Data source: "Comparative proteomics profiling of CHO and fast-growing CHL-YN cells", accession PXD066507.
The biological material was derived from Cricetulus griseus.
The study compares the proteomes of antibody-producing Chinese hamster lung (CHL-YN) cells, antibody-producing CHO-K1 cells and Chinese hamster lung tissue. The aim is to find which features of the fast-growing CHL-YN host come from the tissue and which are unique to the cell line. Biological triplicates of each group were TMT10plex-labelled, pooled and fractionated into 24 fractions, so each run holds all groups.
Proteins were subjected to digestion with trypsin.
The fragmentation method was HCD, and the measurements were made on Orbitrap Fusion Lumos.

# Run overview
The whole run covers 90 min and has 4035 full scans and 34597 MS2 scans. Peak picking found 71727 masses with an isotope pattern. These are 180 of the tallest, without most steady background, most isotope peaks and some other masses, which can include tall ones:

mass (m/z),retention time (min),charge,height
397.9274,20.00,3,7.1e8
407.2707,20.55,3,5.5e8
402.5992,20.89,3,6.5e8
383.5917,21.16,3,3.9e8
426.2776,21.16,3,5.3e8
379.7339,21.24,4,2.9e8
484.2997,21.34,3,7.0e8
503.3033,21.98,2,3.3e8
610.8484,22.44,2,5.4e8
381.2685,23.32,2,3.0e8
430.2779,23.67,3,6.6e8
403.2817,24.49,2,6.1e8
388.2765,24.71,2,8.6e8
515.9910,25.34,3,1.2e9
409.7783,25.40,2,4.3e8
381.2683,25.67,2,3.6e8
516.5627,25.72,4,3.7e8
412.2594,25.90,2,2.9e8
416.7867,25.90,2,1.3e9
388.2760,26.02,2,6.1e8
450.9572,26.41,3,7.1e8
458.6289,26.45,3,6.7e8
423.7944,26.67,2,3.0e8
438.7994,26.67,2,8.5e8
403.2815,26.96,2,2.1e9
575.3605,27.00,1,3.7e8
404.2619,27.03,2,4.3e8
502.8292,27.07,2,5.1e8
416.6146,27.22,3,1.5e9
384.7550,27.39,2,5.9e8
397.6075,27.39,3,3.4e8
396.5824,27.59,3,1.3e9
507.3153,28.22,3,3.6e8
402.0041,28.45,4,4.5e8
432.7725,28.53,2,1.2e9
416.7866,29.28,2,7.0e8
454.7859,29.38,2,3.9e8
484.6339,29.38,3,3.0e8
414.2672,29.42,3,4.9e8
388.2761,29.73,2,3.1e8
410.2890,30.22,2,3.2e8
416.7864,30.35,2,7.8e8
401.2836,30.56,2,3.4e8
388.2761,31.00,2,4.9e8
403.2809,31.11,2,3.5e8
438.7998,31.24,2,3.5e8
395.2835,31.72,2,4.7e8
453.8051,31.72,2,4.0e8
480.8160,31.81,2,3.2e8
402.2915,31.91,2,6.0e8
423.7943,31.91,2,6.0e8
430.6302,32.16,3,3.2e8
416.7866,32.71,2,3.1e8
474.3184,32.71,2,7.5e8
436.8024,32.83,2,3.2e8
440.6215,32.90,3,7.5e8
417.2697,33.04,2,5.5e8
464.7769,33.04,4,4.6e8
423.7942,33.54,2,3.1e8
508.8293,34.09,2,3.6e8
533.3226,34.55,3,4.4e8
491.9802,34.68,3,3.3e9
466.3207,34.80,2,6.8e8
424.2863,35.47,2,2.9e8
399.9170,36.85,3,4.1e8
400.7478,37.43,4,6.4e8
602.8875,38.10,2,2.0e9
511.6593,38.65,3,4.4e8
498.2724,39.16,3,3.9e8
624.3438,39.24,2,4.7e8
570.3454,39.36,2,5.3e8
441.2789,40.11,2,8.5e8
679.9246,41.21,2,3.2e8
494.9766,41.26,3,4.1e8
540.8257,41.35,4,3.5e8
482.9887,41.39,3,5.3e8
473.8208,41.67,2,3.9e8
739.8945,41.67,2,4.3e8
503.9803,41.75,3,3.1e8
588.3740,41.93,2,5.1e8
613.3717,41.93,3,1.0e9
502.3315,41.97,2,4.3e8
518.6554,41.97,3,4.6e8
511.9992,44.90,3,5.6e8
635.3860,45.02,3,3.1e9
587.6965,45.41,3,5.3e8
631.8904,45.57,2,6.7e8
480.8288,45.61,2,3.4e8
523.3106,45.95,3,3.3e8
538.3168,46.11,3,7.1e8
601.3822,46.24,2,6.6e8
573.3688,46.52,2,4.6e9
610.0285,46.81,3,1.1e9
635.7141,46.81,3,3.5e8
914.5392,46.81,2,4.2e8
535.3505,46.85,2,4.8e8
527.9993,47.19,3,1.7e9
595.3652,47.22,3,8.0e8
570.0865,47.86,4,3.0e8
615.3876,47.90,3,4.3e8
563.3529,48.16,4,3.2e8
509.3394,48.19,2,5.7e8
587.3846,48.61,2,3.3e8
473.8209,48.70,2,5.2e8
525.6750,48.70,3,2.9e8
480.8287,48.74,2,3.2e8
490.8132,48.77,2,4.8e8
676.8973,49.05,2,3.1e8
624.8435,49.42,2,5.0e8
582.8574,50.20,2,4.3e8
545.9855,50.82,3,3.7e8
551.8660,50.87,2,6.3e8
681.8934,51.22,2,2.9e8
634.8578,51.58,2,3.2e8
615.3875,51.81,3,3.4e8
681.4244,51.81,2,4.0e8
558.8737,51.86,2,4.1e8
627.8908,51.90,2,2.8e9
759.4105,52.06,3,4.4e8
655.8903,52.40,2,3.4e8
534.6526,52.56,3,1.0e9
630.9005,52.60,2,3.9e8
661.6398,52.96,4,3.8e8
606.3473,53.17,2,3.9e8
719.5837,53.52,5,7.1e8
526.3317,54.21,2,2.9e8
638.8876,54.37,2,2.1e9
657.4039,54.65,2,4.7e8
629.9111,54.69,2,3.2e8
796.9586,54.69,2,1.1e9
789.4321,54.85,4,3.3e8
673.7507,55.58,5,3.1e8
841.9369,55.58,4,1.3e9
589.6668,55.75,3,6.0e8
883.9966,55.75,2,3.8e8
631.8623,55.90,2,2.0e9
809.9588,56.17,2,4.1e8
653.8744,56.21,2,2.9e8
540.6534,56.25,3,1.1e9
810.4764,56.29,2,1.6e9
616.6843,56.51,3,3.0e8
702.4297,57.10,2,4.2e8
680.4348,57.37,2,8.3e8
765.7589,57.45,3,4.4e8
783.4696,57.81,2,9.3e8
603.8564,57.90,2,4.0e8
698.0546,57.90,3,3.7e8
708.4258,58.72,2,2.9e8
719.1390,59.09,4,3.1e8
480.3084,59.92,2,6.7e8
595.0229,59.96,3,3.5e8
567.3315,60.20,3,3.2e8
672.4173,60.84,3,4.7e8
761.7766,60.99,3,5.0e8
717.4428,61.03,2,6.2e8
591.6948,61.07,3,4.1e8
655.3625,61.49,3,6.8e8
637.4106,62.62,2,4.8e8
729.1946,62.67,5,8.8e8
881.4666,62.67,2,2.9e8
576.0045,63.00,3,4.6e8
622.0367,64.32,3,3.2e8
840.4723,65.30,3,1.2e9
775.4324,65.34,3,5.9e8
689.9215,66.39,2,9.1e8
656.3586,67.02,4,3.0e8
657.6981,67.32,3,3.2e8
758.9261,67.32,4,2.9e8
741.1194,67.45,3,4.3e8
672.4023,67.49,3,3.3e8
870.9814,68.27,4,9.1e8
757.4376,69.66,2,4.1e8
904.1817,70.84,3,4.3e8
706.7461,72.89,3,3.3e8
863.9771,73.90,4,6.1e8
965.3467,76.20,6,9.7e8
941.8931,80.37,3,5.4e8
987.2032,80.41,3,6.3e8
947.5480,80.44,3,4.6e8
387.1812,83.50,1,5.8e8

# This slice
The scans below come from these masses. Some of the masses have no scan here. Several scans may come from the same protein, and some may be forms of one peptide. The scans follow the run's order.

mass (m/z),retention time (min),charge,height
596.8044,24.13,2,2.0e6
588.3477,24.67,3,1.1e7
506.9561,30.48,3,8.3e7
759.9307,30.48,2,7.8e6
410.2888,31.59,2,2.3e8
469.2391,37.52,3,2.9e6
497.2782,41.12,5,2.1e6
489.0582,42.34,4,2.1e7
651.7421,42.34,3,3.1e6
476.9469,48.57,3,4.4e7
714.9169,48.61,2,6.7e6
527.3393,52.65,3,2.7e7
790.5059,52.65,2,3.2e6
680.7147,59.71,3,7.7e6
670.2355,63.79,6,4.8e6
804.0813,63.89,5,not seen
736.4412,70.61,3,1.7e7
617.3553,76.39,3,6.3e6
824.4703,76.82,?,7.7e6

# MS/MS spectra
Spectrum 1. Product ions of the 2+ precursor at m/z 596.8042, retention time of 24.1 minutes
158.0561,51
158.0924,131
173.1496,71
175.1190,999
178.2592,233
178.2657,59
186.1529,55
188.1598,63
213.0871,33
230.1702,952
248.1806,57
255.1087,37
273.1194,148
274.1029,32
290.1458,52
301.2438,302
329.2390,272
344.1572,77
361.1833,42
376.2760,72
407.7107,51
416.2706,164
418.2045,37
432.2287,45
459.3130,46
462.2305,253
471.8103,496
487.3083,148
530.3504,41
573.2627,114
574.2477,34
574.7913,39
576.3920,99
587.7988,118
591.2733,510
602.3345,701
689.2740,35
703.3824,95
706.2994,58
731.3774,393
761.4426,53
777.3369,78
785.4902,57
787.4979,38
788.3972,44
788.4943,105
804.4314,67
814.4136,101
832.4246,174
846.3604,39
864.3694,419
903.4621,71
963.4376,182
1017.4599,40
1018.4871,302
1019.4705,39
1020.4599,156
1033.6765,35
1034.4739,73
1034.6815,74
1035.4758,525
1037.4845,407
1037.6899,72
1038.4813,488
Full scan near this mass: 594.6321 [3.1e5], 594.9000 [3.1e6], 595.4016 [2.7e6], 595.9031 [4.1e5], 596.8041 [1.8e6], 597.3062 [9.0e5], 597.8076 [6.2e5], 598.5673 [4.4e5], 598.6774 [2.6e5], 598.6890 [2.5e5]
Annotation: {"175.1190": "y1 +R", "290.1458": "y2 +D", "361.1833": "y3 +A", "462.2305": "y4 +T", "591.2733": "y5 +E", "706.2994": "y6 +D", "777.3369": "y7 +A", "864.3694": "y8 +S", "329.2390": "b1 +[TMT6plex]-V", "416.2706": "b2 +S", "487.3083": "b3 +A", "602.3345": "b4 +D", "731.3774": "b5 +E", "832.4246": "b6 +T", "903.4621": "b7 +A", "1018.4871": "b8 +D", "158.0924": "y1-NH3", "273.1194": "y2-NH3", "344.1572": "y3-NH3", "573.2627": "y5-H2O", "574.2477": "y5-NH3", "689.2740": "y6-NH3", "846.3604": "y8-H2O", "814.4136": "b6-H2O", "301.2438": "a1", "459.3130": "a3", "703.3824": "a5", "804.4314": "a6", "587.7988": "prec-H2O++", "274.1029": "int(SAD)", "230.1702": "whole tag"}
Suggested sequence: [TMT6plex]-VSADETADR
Estimated confidence: 99%
From: E3 ubiquitin-protein ligase RNF213 (Rnf213, A0A9J7H2D3)

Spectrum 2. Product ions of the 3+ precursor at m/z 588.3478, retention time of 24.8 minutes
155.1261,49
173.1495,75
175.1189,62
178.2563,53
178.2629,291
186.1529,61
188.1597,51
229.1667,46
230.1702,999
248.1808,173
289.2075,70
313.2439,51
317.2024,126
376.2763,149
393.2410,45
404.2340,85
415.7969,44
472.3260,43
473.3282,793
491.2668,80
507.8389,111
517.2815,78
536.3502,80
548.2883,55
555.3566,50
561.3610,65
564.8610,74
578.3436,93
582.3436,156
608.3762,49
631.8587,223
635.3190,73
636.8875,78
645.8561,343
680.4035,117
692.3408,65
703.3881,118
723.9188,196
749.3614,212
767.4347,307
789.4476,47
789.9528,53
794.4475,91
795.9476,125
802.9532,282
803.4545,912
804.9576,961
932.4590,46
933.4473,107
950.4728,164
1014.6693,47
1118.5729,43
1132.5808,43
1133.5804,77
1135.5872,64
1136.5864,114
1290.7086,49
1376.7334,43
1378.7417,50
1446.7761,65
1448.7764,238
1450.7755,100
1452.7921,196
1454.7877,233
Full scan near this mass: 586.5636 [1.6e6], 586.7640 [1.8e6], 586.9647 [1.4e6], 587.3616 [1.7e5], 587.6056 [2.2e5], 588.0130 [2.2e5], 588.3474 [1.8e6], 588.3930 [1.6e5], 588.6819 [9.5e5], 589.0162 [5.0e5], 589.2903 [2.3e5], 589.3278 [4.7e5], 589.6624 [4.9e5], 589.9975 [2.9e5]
Annotation: {"376.2763": "y1 +K[TMT6plex]", "473.3282": "y2 +P", "415.7969": "y3++ +K[TMT6plex]", "1014.6693": "y5 +PS", "507.8389": "y5++", "536.3502": "y6++ +G", "564.8610": "y7++ +G", "608.3762": "y8++ +S", "636.8875": "y9++ +G", "680.4035": "y10++ +S", "723.9188": "y11++ +S", "317.2024": "b1 +[TMT6plex]-S", "404.2340": "b2 +S", "491.2668": "b3 +S", "548.2883": "b4 +G", "635.3190": "b5 +S", "692.3408": "b6 +G", "749.3614": "b7 +G", "933.4473": "b9 +PS", "1290.7086": "b10 +K[TMT6plex]", "645.8561": "b10++", "289.2075": "a1", "582.3436": "prec-H2O+++", "230.1702": "whole tag"}
Suggested sequence: [TMT6plex]-SSSGSGGPSK[TMT6plex]PK[TMT6plex]
Estimated confidence: 99%
From: Tether containing UBX domain for GLUT4-like isoform 1 (H671_7g18355, A0A061I0J4)

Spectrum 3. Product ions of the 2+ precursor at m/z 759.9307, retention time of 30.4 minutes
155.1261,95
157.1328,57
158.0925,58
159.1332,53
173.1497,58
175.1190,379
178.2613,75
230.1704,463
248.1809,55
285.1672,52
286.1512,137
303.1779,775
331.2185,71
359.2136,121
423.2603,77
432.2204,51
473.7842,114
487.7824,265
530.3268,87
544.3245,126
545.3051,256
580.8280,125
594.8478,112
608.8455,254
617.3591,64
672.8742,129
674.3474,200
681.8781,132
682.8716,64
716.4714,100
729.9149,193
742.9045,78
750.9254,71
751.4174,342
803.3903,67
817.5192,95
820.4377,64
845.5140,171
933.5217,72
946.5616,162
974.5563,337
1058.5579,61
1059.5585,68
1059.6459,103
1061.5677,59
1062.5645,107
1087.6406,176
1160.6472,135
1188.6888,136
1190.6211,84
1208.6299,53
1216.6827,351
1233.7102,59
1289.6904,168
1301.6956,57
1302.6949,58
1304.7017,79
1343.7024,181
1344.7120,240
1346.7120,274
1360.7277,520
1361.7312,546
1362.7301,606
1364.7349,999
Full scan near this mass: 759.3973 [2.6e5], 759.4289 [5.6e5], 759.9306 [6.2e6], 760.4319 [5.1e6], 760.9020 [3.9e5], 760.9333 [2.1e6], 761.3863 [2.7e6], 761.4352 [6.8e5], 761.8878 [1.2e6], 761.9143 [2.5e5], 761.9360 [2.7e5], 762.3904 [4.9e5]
Annotation: {"175.1190": "y1 +R", "303.1779": "y2 +Q", "432.2204": "y3 +E", "545.3051": "y4 +L", "674.3474": "y5 +E", "803.3903": "y6 +E", "1160.6472": "y7 +K[TMT6plex]", "580.8280": "y7++", "359.2136": "b1 +[TMT6plex]-E", "716.4714": "b2 +K[TMT6plex]", "845.5140": "b3 +E", "974.5563": "b4 +E", "487.7824": "b4++", "1087.6406": "b5 +L", "544.3245": "b5++", "1216.6827": "b6 +E", "608.8455": "b6++", "672.8742": "b7++ +Q", "158.0925": "y1-NH3", "285.1672": "y2-H2O", "286.1512": "y2-NH3", "331.2185": "a1", "817.5192": "a3", "946.5616": "a4", "1059.6459": "a5", "1188.6888": "a6", "750.9254": "prec-H2O++", "751.4174": "prec-NH3++", "230.1704": "whole tag"}
Suggested sequence: [TMT6plex]-EK[TMT6plex]EELEQR
Estimated confidence: 99%
From: Eukaryotic translation initiation factor 3 subunit A (Eif3a, A0A8C2LEX6)

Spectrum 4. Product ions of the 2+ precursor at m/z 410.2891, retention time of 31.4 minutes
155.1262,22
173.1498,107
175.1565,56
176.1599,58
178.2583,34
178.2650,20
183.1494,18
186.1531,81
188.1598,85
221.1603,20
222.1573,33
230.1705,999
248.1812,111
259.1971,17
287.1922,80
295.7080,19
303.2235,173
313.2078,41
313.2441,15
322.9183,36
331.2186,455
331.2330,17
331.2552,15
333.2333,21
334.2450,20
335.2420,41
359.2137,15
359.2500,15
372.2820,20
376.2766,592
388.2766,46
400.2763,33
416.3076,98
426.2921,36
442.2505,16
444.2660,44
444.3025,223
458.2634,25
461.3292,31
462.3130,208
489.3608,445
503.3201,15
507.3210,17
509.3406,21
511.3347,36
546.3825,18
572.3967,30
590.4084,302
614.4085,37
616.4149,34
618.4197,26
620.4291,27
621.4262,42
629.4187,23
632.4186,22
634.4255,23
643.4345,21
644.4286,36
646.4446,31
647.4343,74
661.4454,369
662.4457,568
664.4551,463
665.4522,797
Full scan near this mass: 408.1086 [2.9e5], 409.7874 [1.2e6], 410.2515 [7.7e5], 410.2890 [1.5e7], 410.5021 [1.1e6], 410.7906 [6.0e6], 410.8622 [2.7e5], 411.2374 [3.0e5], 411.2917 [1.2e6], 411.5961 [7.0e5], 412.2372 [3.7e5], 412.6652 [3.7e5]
Annotation: none made
Suggested sequence: unassigned

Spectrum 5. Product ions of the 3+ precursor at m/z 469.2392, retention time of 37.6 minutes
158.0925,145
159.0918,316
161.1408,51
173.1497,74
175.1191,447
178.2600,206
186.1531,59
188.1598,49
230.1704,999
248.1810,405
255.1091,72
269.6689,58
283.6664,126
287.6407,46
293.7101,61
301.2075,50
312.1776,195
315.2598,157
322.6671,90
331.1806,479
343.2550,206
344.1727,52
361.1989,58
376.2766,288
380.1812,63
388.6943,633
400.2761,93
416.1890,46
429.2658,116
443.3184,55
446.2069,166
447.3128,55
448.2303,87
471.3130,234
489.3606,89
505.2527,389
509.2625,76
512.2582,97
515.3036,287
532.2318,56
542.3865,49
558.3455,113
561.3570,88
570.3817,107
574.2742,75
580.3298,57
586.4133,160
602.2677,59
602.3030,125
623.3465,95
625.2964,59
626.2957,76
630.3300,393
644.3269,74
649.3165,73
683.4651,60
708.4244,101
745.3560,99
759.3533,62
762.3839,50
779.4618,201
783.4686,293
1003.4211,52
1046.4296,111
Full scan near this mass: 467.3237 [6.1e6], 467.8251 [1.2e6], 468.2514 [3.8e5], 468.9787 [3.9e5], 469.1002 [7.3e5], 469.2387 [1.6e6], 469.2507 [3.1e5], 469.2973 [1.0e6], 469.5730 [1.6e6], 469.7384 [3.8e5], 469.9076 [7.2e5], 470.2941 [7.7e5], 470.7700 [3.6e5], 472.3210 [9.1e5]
Annotation: {"175.1191": "y1 +R", "361.1989": "y2 +W", "448.2303": "y3 +S", "505.2527": "y4 +G", "331.1806": "y5++ +R", "388.6943": "y6++ +D", "446.2069": "y7++ +D", "532.2318": "y9++ +GD", "343.2550": "b1 +[TMT6plex]-I", "400.2761": "b2 +G", "515.3036": "b3 +D", "630.3300": "b4 +D", "745.3560": "b5 +D", "158.0925": "y1-NH3", "344.1727": "y2-NH3", "644.3269": "y5-NH3", "322.6671": "y5-NH3++", "759.3533": "y6-NH3", "380.1812": "y6-NH3++", "1046.4296": "y9-NH3", "315.2598": "a1", "416.1890": "int(DRGS)", "159.0918": "Imm-W", "230.1704": "whole tag"}
Suggested sequence: [TMT6plex]-IGDDDRGSWR
Estimated confidence: 99%
From: Eukaryotic translation initiation factor 3 subunit A (Eif3a, A0A8C2LEX6)

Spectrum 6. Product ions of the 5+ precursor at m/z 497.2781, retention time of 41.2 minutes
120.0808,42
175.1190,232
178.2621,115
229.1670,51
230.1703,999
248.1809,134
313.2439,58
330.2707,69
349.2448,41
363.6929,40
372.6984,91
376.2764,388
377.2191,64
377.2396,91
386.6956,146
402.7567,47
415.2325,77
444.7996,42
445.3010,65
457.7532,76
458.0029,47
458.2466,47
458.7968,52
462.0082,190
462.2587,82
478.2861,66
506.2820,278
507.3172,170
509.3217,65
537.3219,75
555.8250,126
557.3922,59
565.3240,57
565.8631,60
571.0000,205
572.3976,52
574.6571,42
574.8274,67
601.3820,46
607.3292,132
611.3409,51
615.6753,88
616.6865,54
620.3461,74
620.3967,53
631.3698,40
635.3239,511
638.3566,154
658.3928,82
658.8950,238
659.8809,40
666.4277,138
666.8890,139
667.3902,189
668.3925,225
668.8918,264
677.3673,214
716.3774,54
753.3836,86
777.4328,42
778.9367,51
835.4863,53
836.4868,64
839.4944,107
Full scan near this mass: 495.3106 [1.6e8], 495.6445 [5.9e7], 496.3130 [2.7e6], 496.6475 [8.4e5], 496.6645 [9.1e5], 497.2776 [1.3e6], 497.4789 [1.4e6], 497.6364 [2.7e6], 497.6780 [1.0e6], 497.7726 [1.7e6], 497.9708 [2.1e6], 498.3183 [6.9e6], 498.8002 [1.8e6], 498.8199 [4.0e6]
Annotation: {"376.2764": "y1 +K[TMT6plex]", "507.3172": "y2 +M", "638.3566": "y3 +M", "753.3836": "y4 +D", "555.8250": "y5++ +K[TMT6plex]", "620.3461": "y6++ +E", "677.3673": "y7++ +N", "571.0000": "y8+++ +K[TMT6plex]", "616.6865": "y9+++ +H", "377.2396": "b1 +[TMT6plex]-F", "506.2820": "b2 +E", "635.3239": "b3 +E", "386.6956": "b4++ +H", "565.3240": "b5++ +K[TMT6plex]", "377.2191": "b5+++", "415.2325": "b6+++ +N", "458.2466": "b7+++ +E", "615.6753": "b9+++ +K[TMT6plex]D", "611.3409": "y6-H2O++", "349.2448": "a1", "478.2861": "a2", "607.3292": "a3", "716.3774": "int(NEK[TMT6plex]D)", "120.0808": "Imm-F", "230.1703": "whole tag"}
Suggested sequence: [TMT6plex]-FEEHK[TMT6plex]NEK[TMT6plex]DMMK[TMT6plex]
Estimated confidence: 99%
From: NADH dehydrogenase [ubiquinone] 1 beta subcomplex subunit 9 (A0A8C2L983)

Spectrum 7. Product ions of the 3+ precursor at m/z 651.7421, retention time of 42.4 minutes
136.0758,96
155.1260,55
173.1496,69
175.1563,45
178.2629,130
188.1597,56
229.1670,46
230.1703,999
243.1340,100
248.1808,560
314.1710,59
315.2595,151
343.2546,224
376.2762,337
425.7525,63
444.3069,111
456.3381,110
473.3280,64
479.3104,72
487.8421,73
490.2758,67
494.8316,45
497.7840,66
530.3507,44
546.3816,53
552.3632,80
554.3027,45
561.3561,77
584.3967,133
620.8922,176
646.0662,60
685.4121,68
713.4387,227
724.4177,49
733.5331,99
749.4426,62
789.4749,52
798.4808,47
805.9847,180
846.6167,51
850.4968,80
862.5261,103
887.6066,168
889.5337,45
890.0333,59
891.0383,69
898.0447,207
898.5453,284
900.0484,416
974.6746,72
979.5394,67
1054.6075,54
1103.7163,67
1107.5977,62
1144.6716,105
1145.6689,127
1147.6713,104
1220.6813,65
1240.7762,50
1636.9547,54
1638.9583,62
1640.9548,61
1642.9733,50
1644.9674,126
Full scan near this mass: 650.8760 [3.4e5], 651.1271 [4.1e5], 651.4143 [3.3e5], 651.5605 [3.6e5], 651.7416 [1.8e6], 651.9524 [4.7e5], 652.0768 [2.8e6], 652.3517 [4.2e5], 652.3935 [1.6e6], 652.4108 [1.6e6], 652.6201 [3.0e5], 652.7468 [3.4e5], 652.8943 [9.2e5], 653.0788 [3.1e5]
Annotation: {"376.2762": "y1 +K[TMT6plex]", "733.5331": "y2 +K[TMT6plex]", "846.6167": "y3 +I", "974.6746": "y4 +Q", "487.8421": "y4++", "1103.7163": "y5 +E", "552.3632": "y5++", "1240.7762": "y6 +H", "620.8922": "y6++", "685.4121": "y7++ +E", "749.4426": "y8++ +Q", "805.9847": "y9++ +L", "343.2546": "b1 +[TMT6plex]-I", "456.3381": "b2 +L", "584.3967": "b3 +Q", "713.4387": "b4 +E", "850.4968": "b5 +H", "425.7525": "b5++", "979.5394": "b6 +E", "490.2758": "b6++", "1107.5977": "b7 +Q", "554.3027": "b7++", "1220.6813": "b8 +I", "789.4749": "b9++ +K[TMT6plex]", "315.2595": "a1", "646.0662": "prec-NH3+++", "230.1703": "whole tag"}
Suggested sequence: [TMT6plex]-ILQEHEQIK[TMT6plex]K[TMT6plex]
Estimated confidence: 99%
From: Eukaryotic translation initiation factor 3 subunit A (Eif3a, A0A8C2LEX6)

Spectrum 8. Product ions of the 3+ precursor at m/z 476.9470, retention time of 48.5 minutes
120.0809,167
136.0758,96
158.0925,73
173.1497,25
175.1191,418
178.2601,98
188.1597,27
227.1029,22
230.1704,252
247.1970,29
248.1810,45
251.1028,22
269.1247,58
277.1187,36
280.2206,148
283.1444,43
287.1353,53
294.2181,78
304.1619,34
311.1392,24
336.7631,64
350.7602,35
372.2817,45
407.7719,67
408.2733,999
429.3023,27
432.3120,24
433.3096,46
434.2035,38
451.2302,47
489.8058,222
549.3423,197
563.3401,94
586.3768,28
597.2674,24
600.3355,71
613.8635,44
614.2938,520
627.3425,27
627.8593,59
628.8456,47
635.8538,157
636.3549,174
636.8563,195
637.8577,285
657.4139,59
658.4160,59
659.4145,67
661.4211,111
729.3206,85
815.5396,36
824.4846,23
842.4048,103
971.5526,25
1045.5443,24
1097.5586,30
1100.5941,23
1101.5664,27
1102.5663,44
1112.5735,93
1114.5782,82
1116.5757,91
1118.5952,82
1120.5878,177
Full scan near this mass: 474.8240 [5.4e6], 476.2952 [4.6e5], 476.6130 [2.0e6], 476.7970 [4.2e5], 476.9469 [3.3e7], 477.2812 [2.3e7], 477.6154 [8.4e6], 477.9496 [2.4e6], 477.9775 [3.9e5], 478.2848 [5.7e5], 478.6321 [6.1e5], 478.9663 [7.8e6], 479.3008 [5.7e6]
Annotation: {"175.1191": "y1 +R", "304.1619": "y2 +E", "451.2302": "y3 +F", "614.2938": "y4 +Y", "729.3206": "y5 +D", "842.4048": "y6 +I", "294.2181": "b1++ +[TMT6plex]-K[TMT6plex]", "350.7602": "b2++ +I", "815.5396": "b3 +D", "408.2733": "b3++", "489.8058": "b4++ +Y", "563.3401": "b5++ +F", "627.8593": "b6++ +E", "158.0925": "y1-NH3", "287.1353": "y2-NH3", "434.2035": "y3-NH3", "597.2674": "y4-NH3", "277.1187": "int(FE)", "283.1444": "int(YF-CO)", "311.1392": "int(YF)", "120.0809": "Imm-F", "136.0758": "Imm-Y", "230.1704": "whole tag"}
Suggested sequence: [TMT6plex]-K[TMT6plex]IDYFER
Estimated confidence: 99%
From: Eukaryotic translation initiation factor 3 subunit A (Eif3a, A0A8C2LEX6)

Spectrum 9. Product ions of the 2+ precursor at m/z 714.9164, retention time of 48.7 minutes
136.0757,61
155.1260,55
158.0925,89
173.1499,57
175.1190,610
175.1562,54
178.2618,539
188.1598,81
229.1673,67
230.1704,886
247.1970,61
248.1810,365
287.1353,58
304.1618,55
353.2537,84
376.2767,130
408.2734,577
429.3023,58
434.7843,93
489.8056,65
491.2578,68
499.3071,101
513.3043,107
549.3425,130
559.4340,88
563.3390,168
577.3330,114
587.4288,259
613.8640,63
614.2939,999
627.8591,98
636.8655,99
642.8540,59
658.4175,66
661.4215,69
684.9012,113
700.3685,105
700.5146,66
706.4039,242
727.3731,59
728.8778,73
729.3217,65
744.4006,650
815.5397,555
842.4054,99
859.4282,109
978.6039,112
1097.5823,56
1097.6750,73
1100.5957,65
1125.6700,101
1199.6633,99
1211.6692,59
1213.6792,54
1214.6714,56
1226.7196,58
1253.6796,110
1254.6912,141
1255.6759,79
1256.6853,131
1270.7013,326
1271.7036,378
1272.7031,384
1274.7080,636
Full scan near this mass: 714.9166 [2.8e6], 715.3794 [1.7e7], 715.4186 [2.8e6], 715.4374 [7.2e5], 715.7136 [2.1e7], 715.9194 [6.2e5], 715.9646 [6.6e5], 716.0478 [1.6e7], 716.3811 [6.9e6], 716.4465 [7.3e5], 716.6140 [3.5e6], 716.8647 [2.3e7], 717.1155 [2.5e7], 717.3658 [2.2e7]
The same neutral mass as scan 8, in a different charge state and at about the same time. The peaks in common include scan 8's b4++, b5++, b6++, y1, y2, y4, y5 and y6.
Annotation: {"175.1190": "y1 +R", "304.1618": "y2 +E", "614.2939": "y4 +YF", "729.3217": "y5 +D", "842.4054": "y6 +I", "587.4288": "b1 +[TMT6plex]-K[TMT6plex]", "700.5146": "b2 +I", "815.5397": "b3 +D", "978.6039": "b4 +Y", "489.8056": "b4++", "1125.6700": "b5 +F", "563.3390": "b5++", "627.8591": "b6++ +E", "158.0925": "y1-NH3", "287.1353": "y2-NH3", "559.4340": "a1", "1097.6750": "a5", "706.4039": "prec-NH3++", "136.0757": "Imm-Y", "230.1704": "whole tag"}
Suggested sequence: [TMT6plex]-K[TMT6plex]IDYFER
Estimated confidence: 99%
From: Eukaryotic translation initiation factor 3 subunit A (Eif3a, A0A8C2LEX6)

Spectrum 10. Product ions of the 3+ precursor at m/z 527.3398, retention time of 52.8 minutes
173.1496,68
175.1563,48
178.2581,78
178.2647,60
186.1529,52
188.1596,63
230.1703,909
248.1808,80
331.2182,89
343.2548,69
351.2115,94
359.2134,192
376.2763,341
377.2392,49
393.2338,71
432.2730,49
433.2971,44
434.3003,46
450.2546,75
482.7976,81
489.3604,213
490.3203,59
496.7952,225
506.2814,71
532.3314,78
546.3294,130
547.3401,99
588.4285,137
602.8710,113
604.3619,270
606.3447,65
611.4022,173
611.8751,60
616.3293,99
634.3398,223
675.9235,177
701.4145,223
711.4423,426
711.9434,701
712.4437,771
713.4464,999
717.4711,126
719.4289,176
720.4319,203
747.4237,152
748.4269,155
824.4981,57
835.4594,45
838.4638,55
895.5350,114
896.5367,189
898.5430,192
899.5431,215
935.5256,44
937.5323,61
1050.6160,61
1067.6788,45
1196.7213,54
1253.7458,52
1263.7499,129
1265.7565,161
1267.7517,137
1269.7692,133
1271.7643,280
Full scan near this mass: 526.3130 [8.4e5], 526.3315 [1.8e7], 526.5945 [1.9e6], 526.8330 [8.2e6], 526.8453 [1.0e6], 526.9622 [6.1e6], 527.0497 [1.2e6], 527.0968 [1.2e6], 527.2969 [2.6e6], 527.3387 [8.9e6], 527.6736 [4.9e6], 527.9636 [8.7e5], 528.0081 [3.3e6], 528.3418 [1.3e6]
Annotation: {"376.2763": "y1 +K[TMT6plex]", "489.3604": "y2 +L", "588.4285": "y3 +V", "717.4711": "y4 +E", "611.4022": "y6++ +FK[TMT6plex]", "359.2134": "b1 +[TMT6plex]-E", "506.2814": "b2 +F", "432.2730": "b3++ +K[TMT6plex]", "496.7952": "b4++ +E", "546.3294": "b5++ +V", "602.8710": "b6++ +L", "331.2182": "a1", "230.1703": "whole tag"}
Suggested sequence: [TMT6plex]-EFK[TMT6plex]EVLK[TMT6plex]
Estimated confidence: 99%
From: Ubiquitin-conjugating enzyme E2 K (Ube2k, G3IBF7)

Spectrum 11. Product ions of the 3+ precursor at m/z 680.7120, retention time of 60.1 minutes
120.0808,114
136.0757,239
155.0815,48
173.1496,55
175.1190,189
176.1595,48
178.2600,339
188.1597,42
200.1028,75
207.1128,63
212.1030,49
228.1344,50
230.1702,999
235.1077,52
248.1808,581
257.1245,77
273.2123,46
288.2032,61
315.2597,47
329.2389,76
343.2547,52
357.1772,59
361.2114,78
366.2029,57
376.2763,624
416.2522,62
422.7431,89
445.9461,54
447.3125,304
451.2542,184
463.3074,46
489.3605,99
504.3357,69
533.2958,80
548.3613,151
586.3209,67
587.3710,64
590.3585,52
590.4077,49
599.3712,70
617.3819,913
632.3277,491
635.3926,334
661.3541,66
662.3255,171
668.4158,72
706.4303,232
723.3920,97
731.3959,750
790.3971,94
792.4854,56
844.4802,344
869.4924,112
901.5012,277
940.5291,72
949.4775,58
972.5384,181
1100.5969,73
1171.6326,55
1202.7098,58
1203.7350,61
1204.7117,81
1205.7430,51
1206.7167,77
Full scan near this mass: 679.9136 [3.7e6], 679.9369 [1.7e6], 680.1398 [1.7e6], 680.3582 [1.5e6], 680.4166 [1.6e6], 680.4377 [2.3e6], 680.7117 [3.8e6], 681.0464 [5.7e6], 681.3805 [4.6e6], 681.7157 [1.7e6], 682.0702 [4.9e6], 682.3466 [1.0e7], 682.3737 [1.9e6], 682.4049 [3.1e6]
Annotation: {"376.2763": "y1 +K[TMT6plex]", "447.3125": "y2 +A", "548.3613": "y3 +T", "635.3926": "y4 +S", "706.4303": "y5 +A", "869.4924": "y6 +Y", "940.5291": "y7 +A", "361.2114": "b1 +[TMT6plex]-M", "632.3277": "b4 +VGD", "731.3959": "b5 +V", "844.4802": "b6 +I", "901.5012": "b7 +G", "972.5384": "b8 +A", "1100.5969": "b9 +Q", "1171.6326": "b10 +A", "617.3819": "y4-H2O", "200.1028": "int(AQ)", "207.1128": "int(AY-CO)", "235.1077": "int(AY)", "257.1245": "int(GAQ)", "136.0757": "Imm-Y", "230.1702": "whole tag"}
Suggested sequence: [TMT6plex]-MVGDVIGAQAYASTAK[TMT6plex]
Estimated confidence: 99%
From: Interferon-induced transmembrane protein 2 (H671_3g10396, A0A061IAK0)

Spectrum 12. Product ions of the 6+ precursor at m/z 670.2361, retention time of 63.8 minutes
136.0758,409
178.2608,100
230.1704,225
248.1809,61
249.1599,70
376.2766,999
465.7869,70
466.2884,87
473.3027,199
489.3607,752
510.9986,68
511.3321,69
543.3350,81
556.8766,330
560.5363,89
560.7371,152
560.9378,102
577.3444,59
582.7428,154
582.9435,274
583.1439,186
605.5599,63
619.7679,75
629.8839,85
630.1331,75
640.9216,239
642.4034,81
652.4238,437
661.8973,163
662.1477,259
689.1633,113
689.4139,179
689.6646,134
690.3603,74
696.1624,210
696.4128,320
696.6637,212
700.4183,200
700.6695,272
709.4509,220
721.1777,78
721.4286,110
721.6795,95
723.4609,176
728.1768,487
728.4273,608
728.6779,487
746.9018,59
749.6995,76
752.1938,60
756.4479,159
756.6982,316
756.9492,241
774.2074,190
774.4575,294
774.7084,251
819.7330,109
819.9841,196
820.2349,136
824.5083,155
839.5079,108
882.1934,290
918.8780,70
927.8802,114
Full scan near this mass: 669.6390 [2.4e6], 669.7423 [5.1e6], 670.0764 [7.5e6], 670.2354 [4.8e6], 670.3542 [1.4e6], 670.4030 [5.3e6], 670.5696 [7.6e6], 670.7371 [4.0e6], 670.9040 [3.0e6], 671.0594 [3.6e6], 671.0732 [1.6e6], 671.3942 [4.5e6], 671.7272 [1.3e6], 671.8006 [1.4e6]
Annotation: {"376.2766": "y1 +K[TMT6plex]", "489.3607": "y2 +L", "652.4238": "y3 +Y", "723.4609": "y4 +A", "824.5083": "y5 +T", "543.3350": "b3 +[TMT6plex]-ALE", "642.4034": "b4 +V", "556.8766": "b6++ +IK[TMT6plex]", "640.9216": "b8++ +PA", "709.4509": "b9++ +H", "473.3027": "b9+++", "510.9986": "b10+++ +I", "839.5079": "b16+++", "882.1934": "b17+++ +Q", "927.8802": "b18+++ +H", "136.0758": "Imm-Y", "230.1704": "whole tag", "511.3321": "b10+++ M+1"}
Suggested sequence: [TMT6plex]-ALEVIK[TMT6plex]PAHILQEK[TMT6plex]EEQHQLAVTAYLK[TMT6plex]
Estimated confidence: 99%
From: Eukaryotic translation initiation factor 3 subunit A (Eif3a, A0A8C2LEX6)

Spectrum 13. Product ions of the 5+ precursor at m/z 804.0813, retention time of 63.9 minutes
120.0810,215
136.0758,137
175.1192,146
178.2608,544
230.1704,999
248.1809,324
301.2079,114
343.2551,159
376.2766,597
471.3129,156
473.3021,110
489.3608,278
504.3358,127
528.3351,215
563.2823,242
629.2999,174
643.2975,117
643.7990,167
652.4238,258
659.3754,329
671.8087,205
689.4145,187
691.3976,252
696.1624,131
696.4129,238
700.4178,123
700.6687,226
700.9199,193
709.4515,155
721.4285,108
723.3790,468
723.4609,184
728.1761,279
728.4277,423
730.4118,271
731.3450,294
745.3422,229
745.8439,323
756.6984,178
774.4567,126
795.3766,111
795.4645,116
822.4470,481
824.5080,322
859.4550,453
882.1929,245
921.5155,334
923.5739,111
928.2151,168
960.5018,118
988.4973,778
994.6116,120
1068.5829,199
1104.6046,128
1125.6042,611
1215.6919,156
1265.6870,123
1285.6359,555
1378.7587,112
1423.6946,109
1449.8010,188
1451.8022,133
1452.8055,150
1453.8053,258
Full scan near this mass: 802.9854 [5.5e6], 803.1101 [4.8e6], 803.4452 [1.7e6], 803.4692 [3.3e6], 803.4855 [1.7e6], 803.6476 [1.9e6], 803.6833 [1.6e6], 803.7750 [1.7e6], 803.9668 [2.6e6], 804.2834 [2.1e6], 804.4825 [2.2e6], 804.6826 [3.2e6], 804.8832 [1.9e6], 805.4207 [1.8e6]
Same neutral mass as scan 12, in a different charge state and at about the same time. Shared peaks include that scan's b9++, b9+++, b17+++, y1, y2, y3, y4 and y5.
Annotation: {"376.2766": "y1 +K[TMT6plex]", "489.3608": "y2 +L", "652.4238": "y3 +Y", "723.4609": "y4 +A", "824.5080": "y5 +T", "923.5739": "y6 +V", "994.6116": "y7 +A", "721.4285": "y25^5", "301.2079": "b1 +[TMT6plex]-A", "709.4515": "b9++", "473.3021": "b9+++", "882.1929": "b17+++", "136.0758": "Imm-Y", "230.1704": "whole tag"}
Suggested sequence: [TMT6plex]-ALEVIK[TMT6plex]PAHILQEK[TMT6plex]EEQHQLAVTAYLK[TMT6plex]
Estimated confidence: 90%
From: Eukaryotic translation initiation factor 3 subunit A (Eif3a, A0A8C2LEX6)
Looks chimeric with: [TMT6plex]-AAVGMAEEHC[Carbamidomethyl]GFVVGFISGSR/3 at m/z 804.07, with y1 175.1192, b3 471.3129, b4 528.3351, b5 659.3754, y7 723.3790, b6 730.4118, y8 822.4470, b7 859.4550, y9 921.5155, b8 988.4973, y10 1068.5829, y11 1125.6042, y12 1285.6359

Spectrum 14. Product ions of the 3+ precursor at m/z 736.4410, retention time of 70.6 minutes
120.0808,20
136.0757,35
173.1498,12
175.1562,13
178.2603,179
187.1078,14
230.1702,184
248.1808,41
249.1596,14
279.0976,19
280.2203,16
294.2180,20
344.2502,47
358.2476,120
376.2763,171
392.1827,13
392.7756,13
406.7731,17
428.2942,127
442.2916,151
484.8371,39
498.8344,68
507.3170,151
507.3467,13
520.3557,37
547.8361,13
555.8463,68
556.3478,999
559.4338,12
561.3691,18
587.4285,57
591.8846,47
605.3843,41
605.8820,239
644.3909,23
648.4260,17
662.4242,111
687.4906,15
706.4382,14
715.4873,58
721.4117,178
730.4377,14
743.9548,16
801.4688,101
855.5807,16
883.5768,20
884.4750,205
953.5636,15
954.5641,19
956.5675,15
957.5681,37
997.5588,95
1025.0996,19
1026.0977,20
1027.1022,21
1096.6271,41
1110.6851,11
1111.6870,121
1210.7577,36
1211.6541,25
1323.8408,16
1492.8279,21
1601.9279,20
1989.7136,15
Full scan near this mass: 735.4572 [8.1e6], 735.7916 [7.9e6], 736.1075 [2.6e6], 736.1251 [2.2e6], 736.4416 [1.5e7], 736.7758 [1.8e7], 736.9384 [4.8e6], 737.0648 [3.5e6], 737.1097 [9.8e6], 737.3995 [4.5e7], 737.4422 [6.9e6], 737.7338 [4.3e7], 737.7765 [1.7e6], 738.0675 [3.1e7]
Annotation: {"376.2763": "y1 +K[TMT6plex]", "507.3170": "y2 +M", "721.4117": "y4 +DV", "884.4750": "y5 +Y", "997.5588": "y6 +L", "1096.6271": "y7 +V", "1211.6541": "y8 +D", "1492.8279": "y11 +PAL", "587.4285": "b1 +[TMT6plex]-K[TMT6plex]", "294.2180": "b1++", "715.4873": "b2 +Q", "358.2476": "b2++", "406.7731": "b3++ +P", "883.5768": "b4 +A", "442.2916": "b4++", "498.8344": "b5++ +L", "1111.6870": "b6 +D", "556.3478": "b6++", "1210.7577": "b7 +V", "605.8820": "b7++", "1323.8408": "b8 +L", "662.4242": "b8++", "743.9548": "b9++ +Y", "1601.9279": "b10 +D", "801.4688": "b10++", "547.8361": "b6-NH3++", "559.4338": "a1", "687.4906": "a2", "855.5807": "a4", "730.4377": "prec-H2O+++", "279.0976": "int(YD)", "392.1827": "int(LYD)", "136.0757": "Imm-Y", "230.1702": "whole tag"}
Suggested sequence: [TMT6plex]-K[TMT6plex]QPALDVLYDVMK[TMT6plex]
Estimated confidence: 99%
From: Eukaryotic translation initiation factor 3 subunit A (Eif3a, A0A8C2LEX6)

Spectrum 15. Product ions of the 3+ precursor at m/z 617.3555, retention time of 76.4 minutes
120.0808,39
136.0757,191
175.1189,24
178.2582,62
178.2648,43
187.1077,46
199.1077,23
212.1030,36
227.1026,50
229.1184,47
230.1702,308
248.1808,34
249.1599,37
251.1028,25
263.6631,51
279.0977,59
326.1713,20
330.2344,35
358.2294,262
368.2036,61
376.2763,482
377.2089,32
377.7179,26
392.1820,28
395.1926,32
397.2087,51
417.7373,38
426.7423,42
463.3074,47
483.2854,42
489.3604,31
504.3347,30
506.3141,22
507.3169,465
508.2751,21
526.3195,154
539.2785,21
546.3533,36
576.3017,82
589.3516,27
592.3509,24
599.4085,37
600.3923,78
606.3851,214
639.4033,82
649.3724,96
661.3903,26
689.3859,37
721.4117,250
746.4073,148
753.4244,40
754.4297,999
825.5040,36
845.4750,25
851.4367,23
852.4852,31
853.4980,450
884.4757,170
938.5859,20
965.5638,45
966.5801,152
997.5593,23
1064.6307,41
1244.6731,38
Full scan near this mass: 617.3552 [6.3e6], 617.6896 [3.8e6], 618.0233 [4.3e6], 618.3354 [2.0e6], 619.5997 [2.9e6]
Against scan 14, this peptide measures about 357.26 Da lighter. The peaks in common include that scan's y1, y2, y4, y5 and y6. Shifted by that mass: that scan's b2 to 358.2294 (b1 here), b4 to 526.3195 (b3 here), b6 to 754.4297 (b5 here), b7 to 853.4980 (b6 here), b8 to 966.5801 (b7 here).
Annotation: {"376.2763": "y1 +K[TMT6plex]", "507.3169": "y2 +M", "606.3851": "y3 +V", "721.4117": "y4 +D", "884.4757": "y5 +Y", "997.5593": "y6 +L", "358.2294": "b1 +[TMT6plex]-Q", "526.3195": "b3 +PA", "639.4033": "b4 +L", "754.4297": "b5 +D", "853.4980": "b6 +V", "966.5801": "b7 +L", "1244.6731": "b9 +YD", "689.3859": "y10-H2O++", "330.2344": "a1", "825.5040": "a6", "938.5859": "a7", "229.1184": "int(LD)", "251.1028": "int(YD-CO)", "279.0977": "int(YD)", "392.1820": "int(LYD)", "397.2087": "int(PALD)", "136.0757": "Imm-Y", "230.1702": "whole tag"}
Suggested sequence: [TMT6plex]-QPALDVLYDVMK[TMT6plex]
Estimated confidence: 99%
From: Eukaryotic translation initiation factor 3 subunit A (Eif3a, A0A8C2LEX6)
Looks chimeric with: [TMT6plex]-GHDITVLVPEVSLLLGESK[TMT6plex]/4 at m/z 616.87, with y2 463.3074, b3 539.2785, y3 592.3509, y4 649.3724, b7 965.5638, b8 1064.6307

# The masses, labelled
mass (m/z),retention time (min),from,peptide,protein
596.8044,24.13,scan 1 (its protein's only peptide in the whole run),[TMT6plex]-VSADETADR,Rnf213 (rests on one peptide)
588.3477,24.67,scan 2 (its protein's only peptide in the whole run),[TMT6plex]-SSSGSGGPSK[TMT6plex]PK[TMT6plex],Tether containing UBX domain for GLUT4-like isoform 1 (A0A061I0J4) (rests on one peptide)
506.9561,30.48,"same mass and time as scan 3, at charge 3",[TMT6plex]-EK[TMT6plex]EELEQR,Eif3a
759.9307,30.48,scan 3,[TMT6plex]-EK[TMT6plex]EELEQR,Eif3a
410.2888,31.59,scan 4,not assigned,-
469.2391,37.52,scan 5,[TMT6plex]-IGDDDRGSWR,Eif3a
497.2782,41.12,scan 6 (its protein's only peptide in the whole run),[TMT6plex]-FEEHK[TMT6plex]NEK[TMT6plex]DMMK[TMT6plex],NADH dehydrogenase [ubiquinone] 1 beta subcomplex subunit 9 (A0A8C2L983) (rests on one peptide)
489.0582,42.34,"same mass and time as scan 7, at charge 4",[TMT6plex]-ILQEHEQIK[TMT6plex]K[TMT6plex],Eif3a
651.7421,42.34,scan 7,[TMT6plex]-ILQEHEQIK[TMT6plex]K[TMT6plex],Eif3a
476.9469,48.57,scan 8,[TMT6plex]-K[TMT6plex]IDYFER,Eif3a
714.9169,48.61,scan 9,[TMT6plex]-K[TMT6plex]IDYFER,Eif3a
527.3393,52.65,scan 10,[TMT6plex]-EFK[TMT6plex]EVLK[TMT6plex],Ube2k
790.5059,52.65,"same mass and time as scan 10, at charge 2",[TMT6plex]-EFK[TMT6plex]EVLK[TMT6plex],Ube2k
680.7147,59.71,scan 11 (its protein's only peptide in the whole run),[TMT6plex]-MVGDVIGAQAYASTAK[TMT6plex],Interferon-induced transmembrane protein 2 (A0A061IAK0) (rests on one peptide)
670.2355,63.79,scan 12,[TMT6plex]-ALEVIK[TMT6plex]PAHILQEK[TMT6plex]EEQHQLAVTAYLK[TMT6plex],Eif3a
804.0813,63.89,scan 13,[TMT6plex]-ALEVIK[TMT6plex]PAHILQEK[TMT6plex]EEQHQLAVTAYLK[TMT6plex],Eif3a
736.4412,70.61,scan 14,[TMT6plex]-K[TMT6plex]QPALDVLYDVMK[TMT6plex],Eif3a
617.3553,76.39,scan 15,[TMT6plex]-QPALDVLYDVMK[TMT6plex],Eif3a
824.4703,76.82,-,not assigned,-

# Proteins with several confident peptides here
- Scans 3, 5, 7, 8, 9, 12, 13, 14 and 15: 7 peptides of Eukaryotic translation initiation factor 3 subunit A (Eif3a, A0A8C2LEX6). These scans cover residues 24-36, 533-559, 590-597, 624-633, 694-700 and 1001-1010 of its 1361 residues.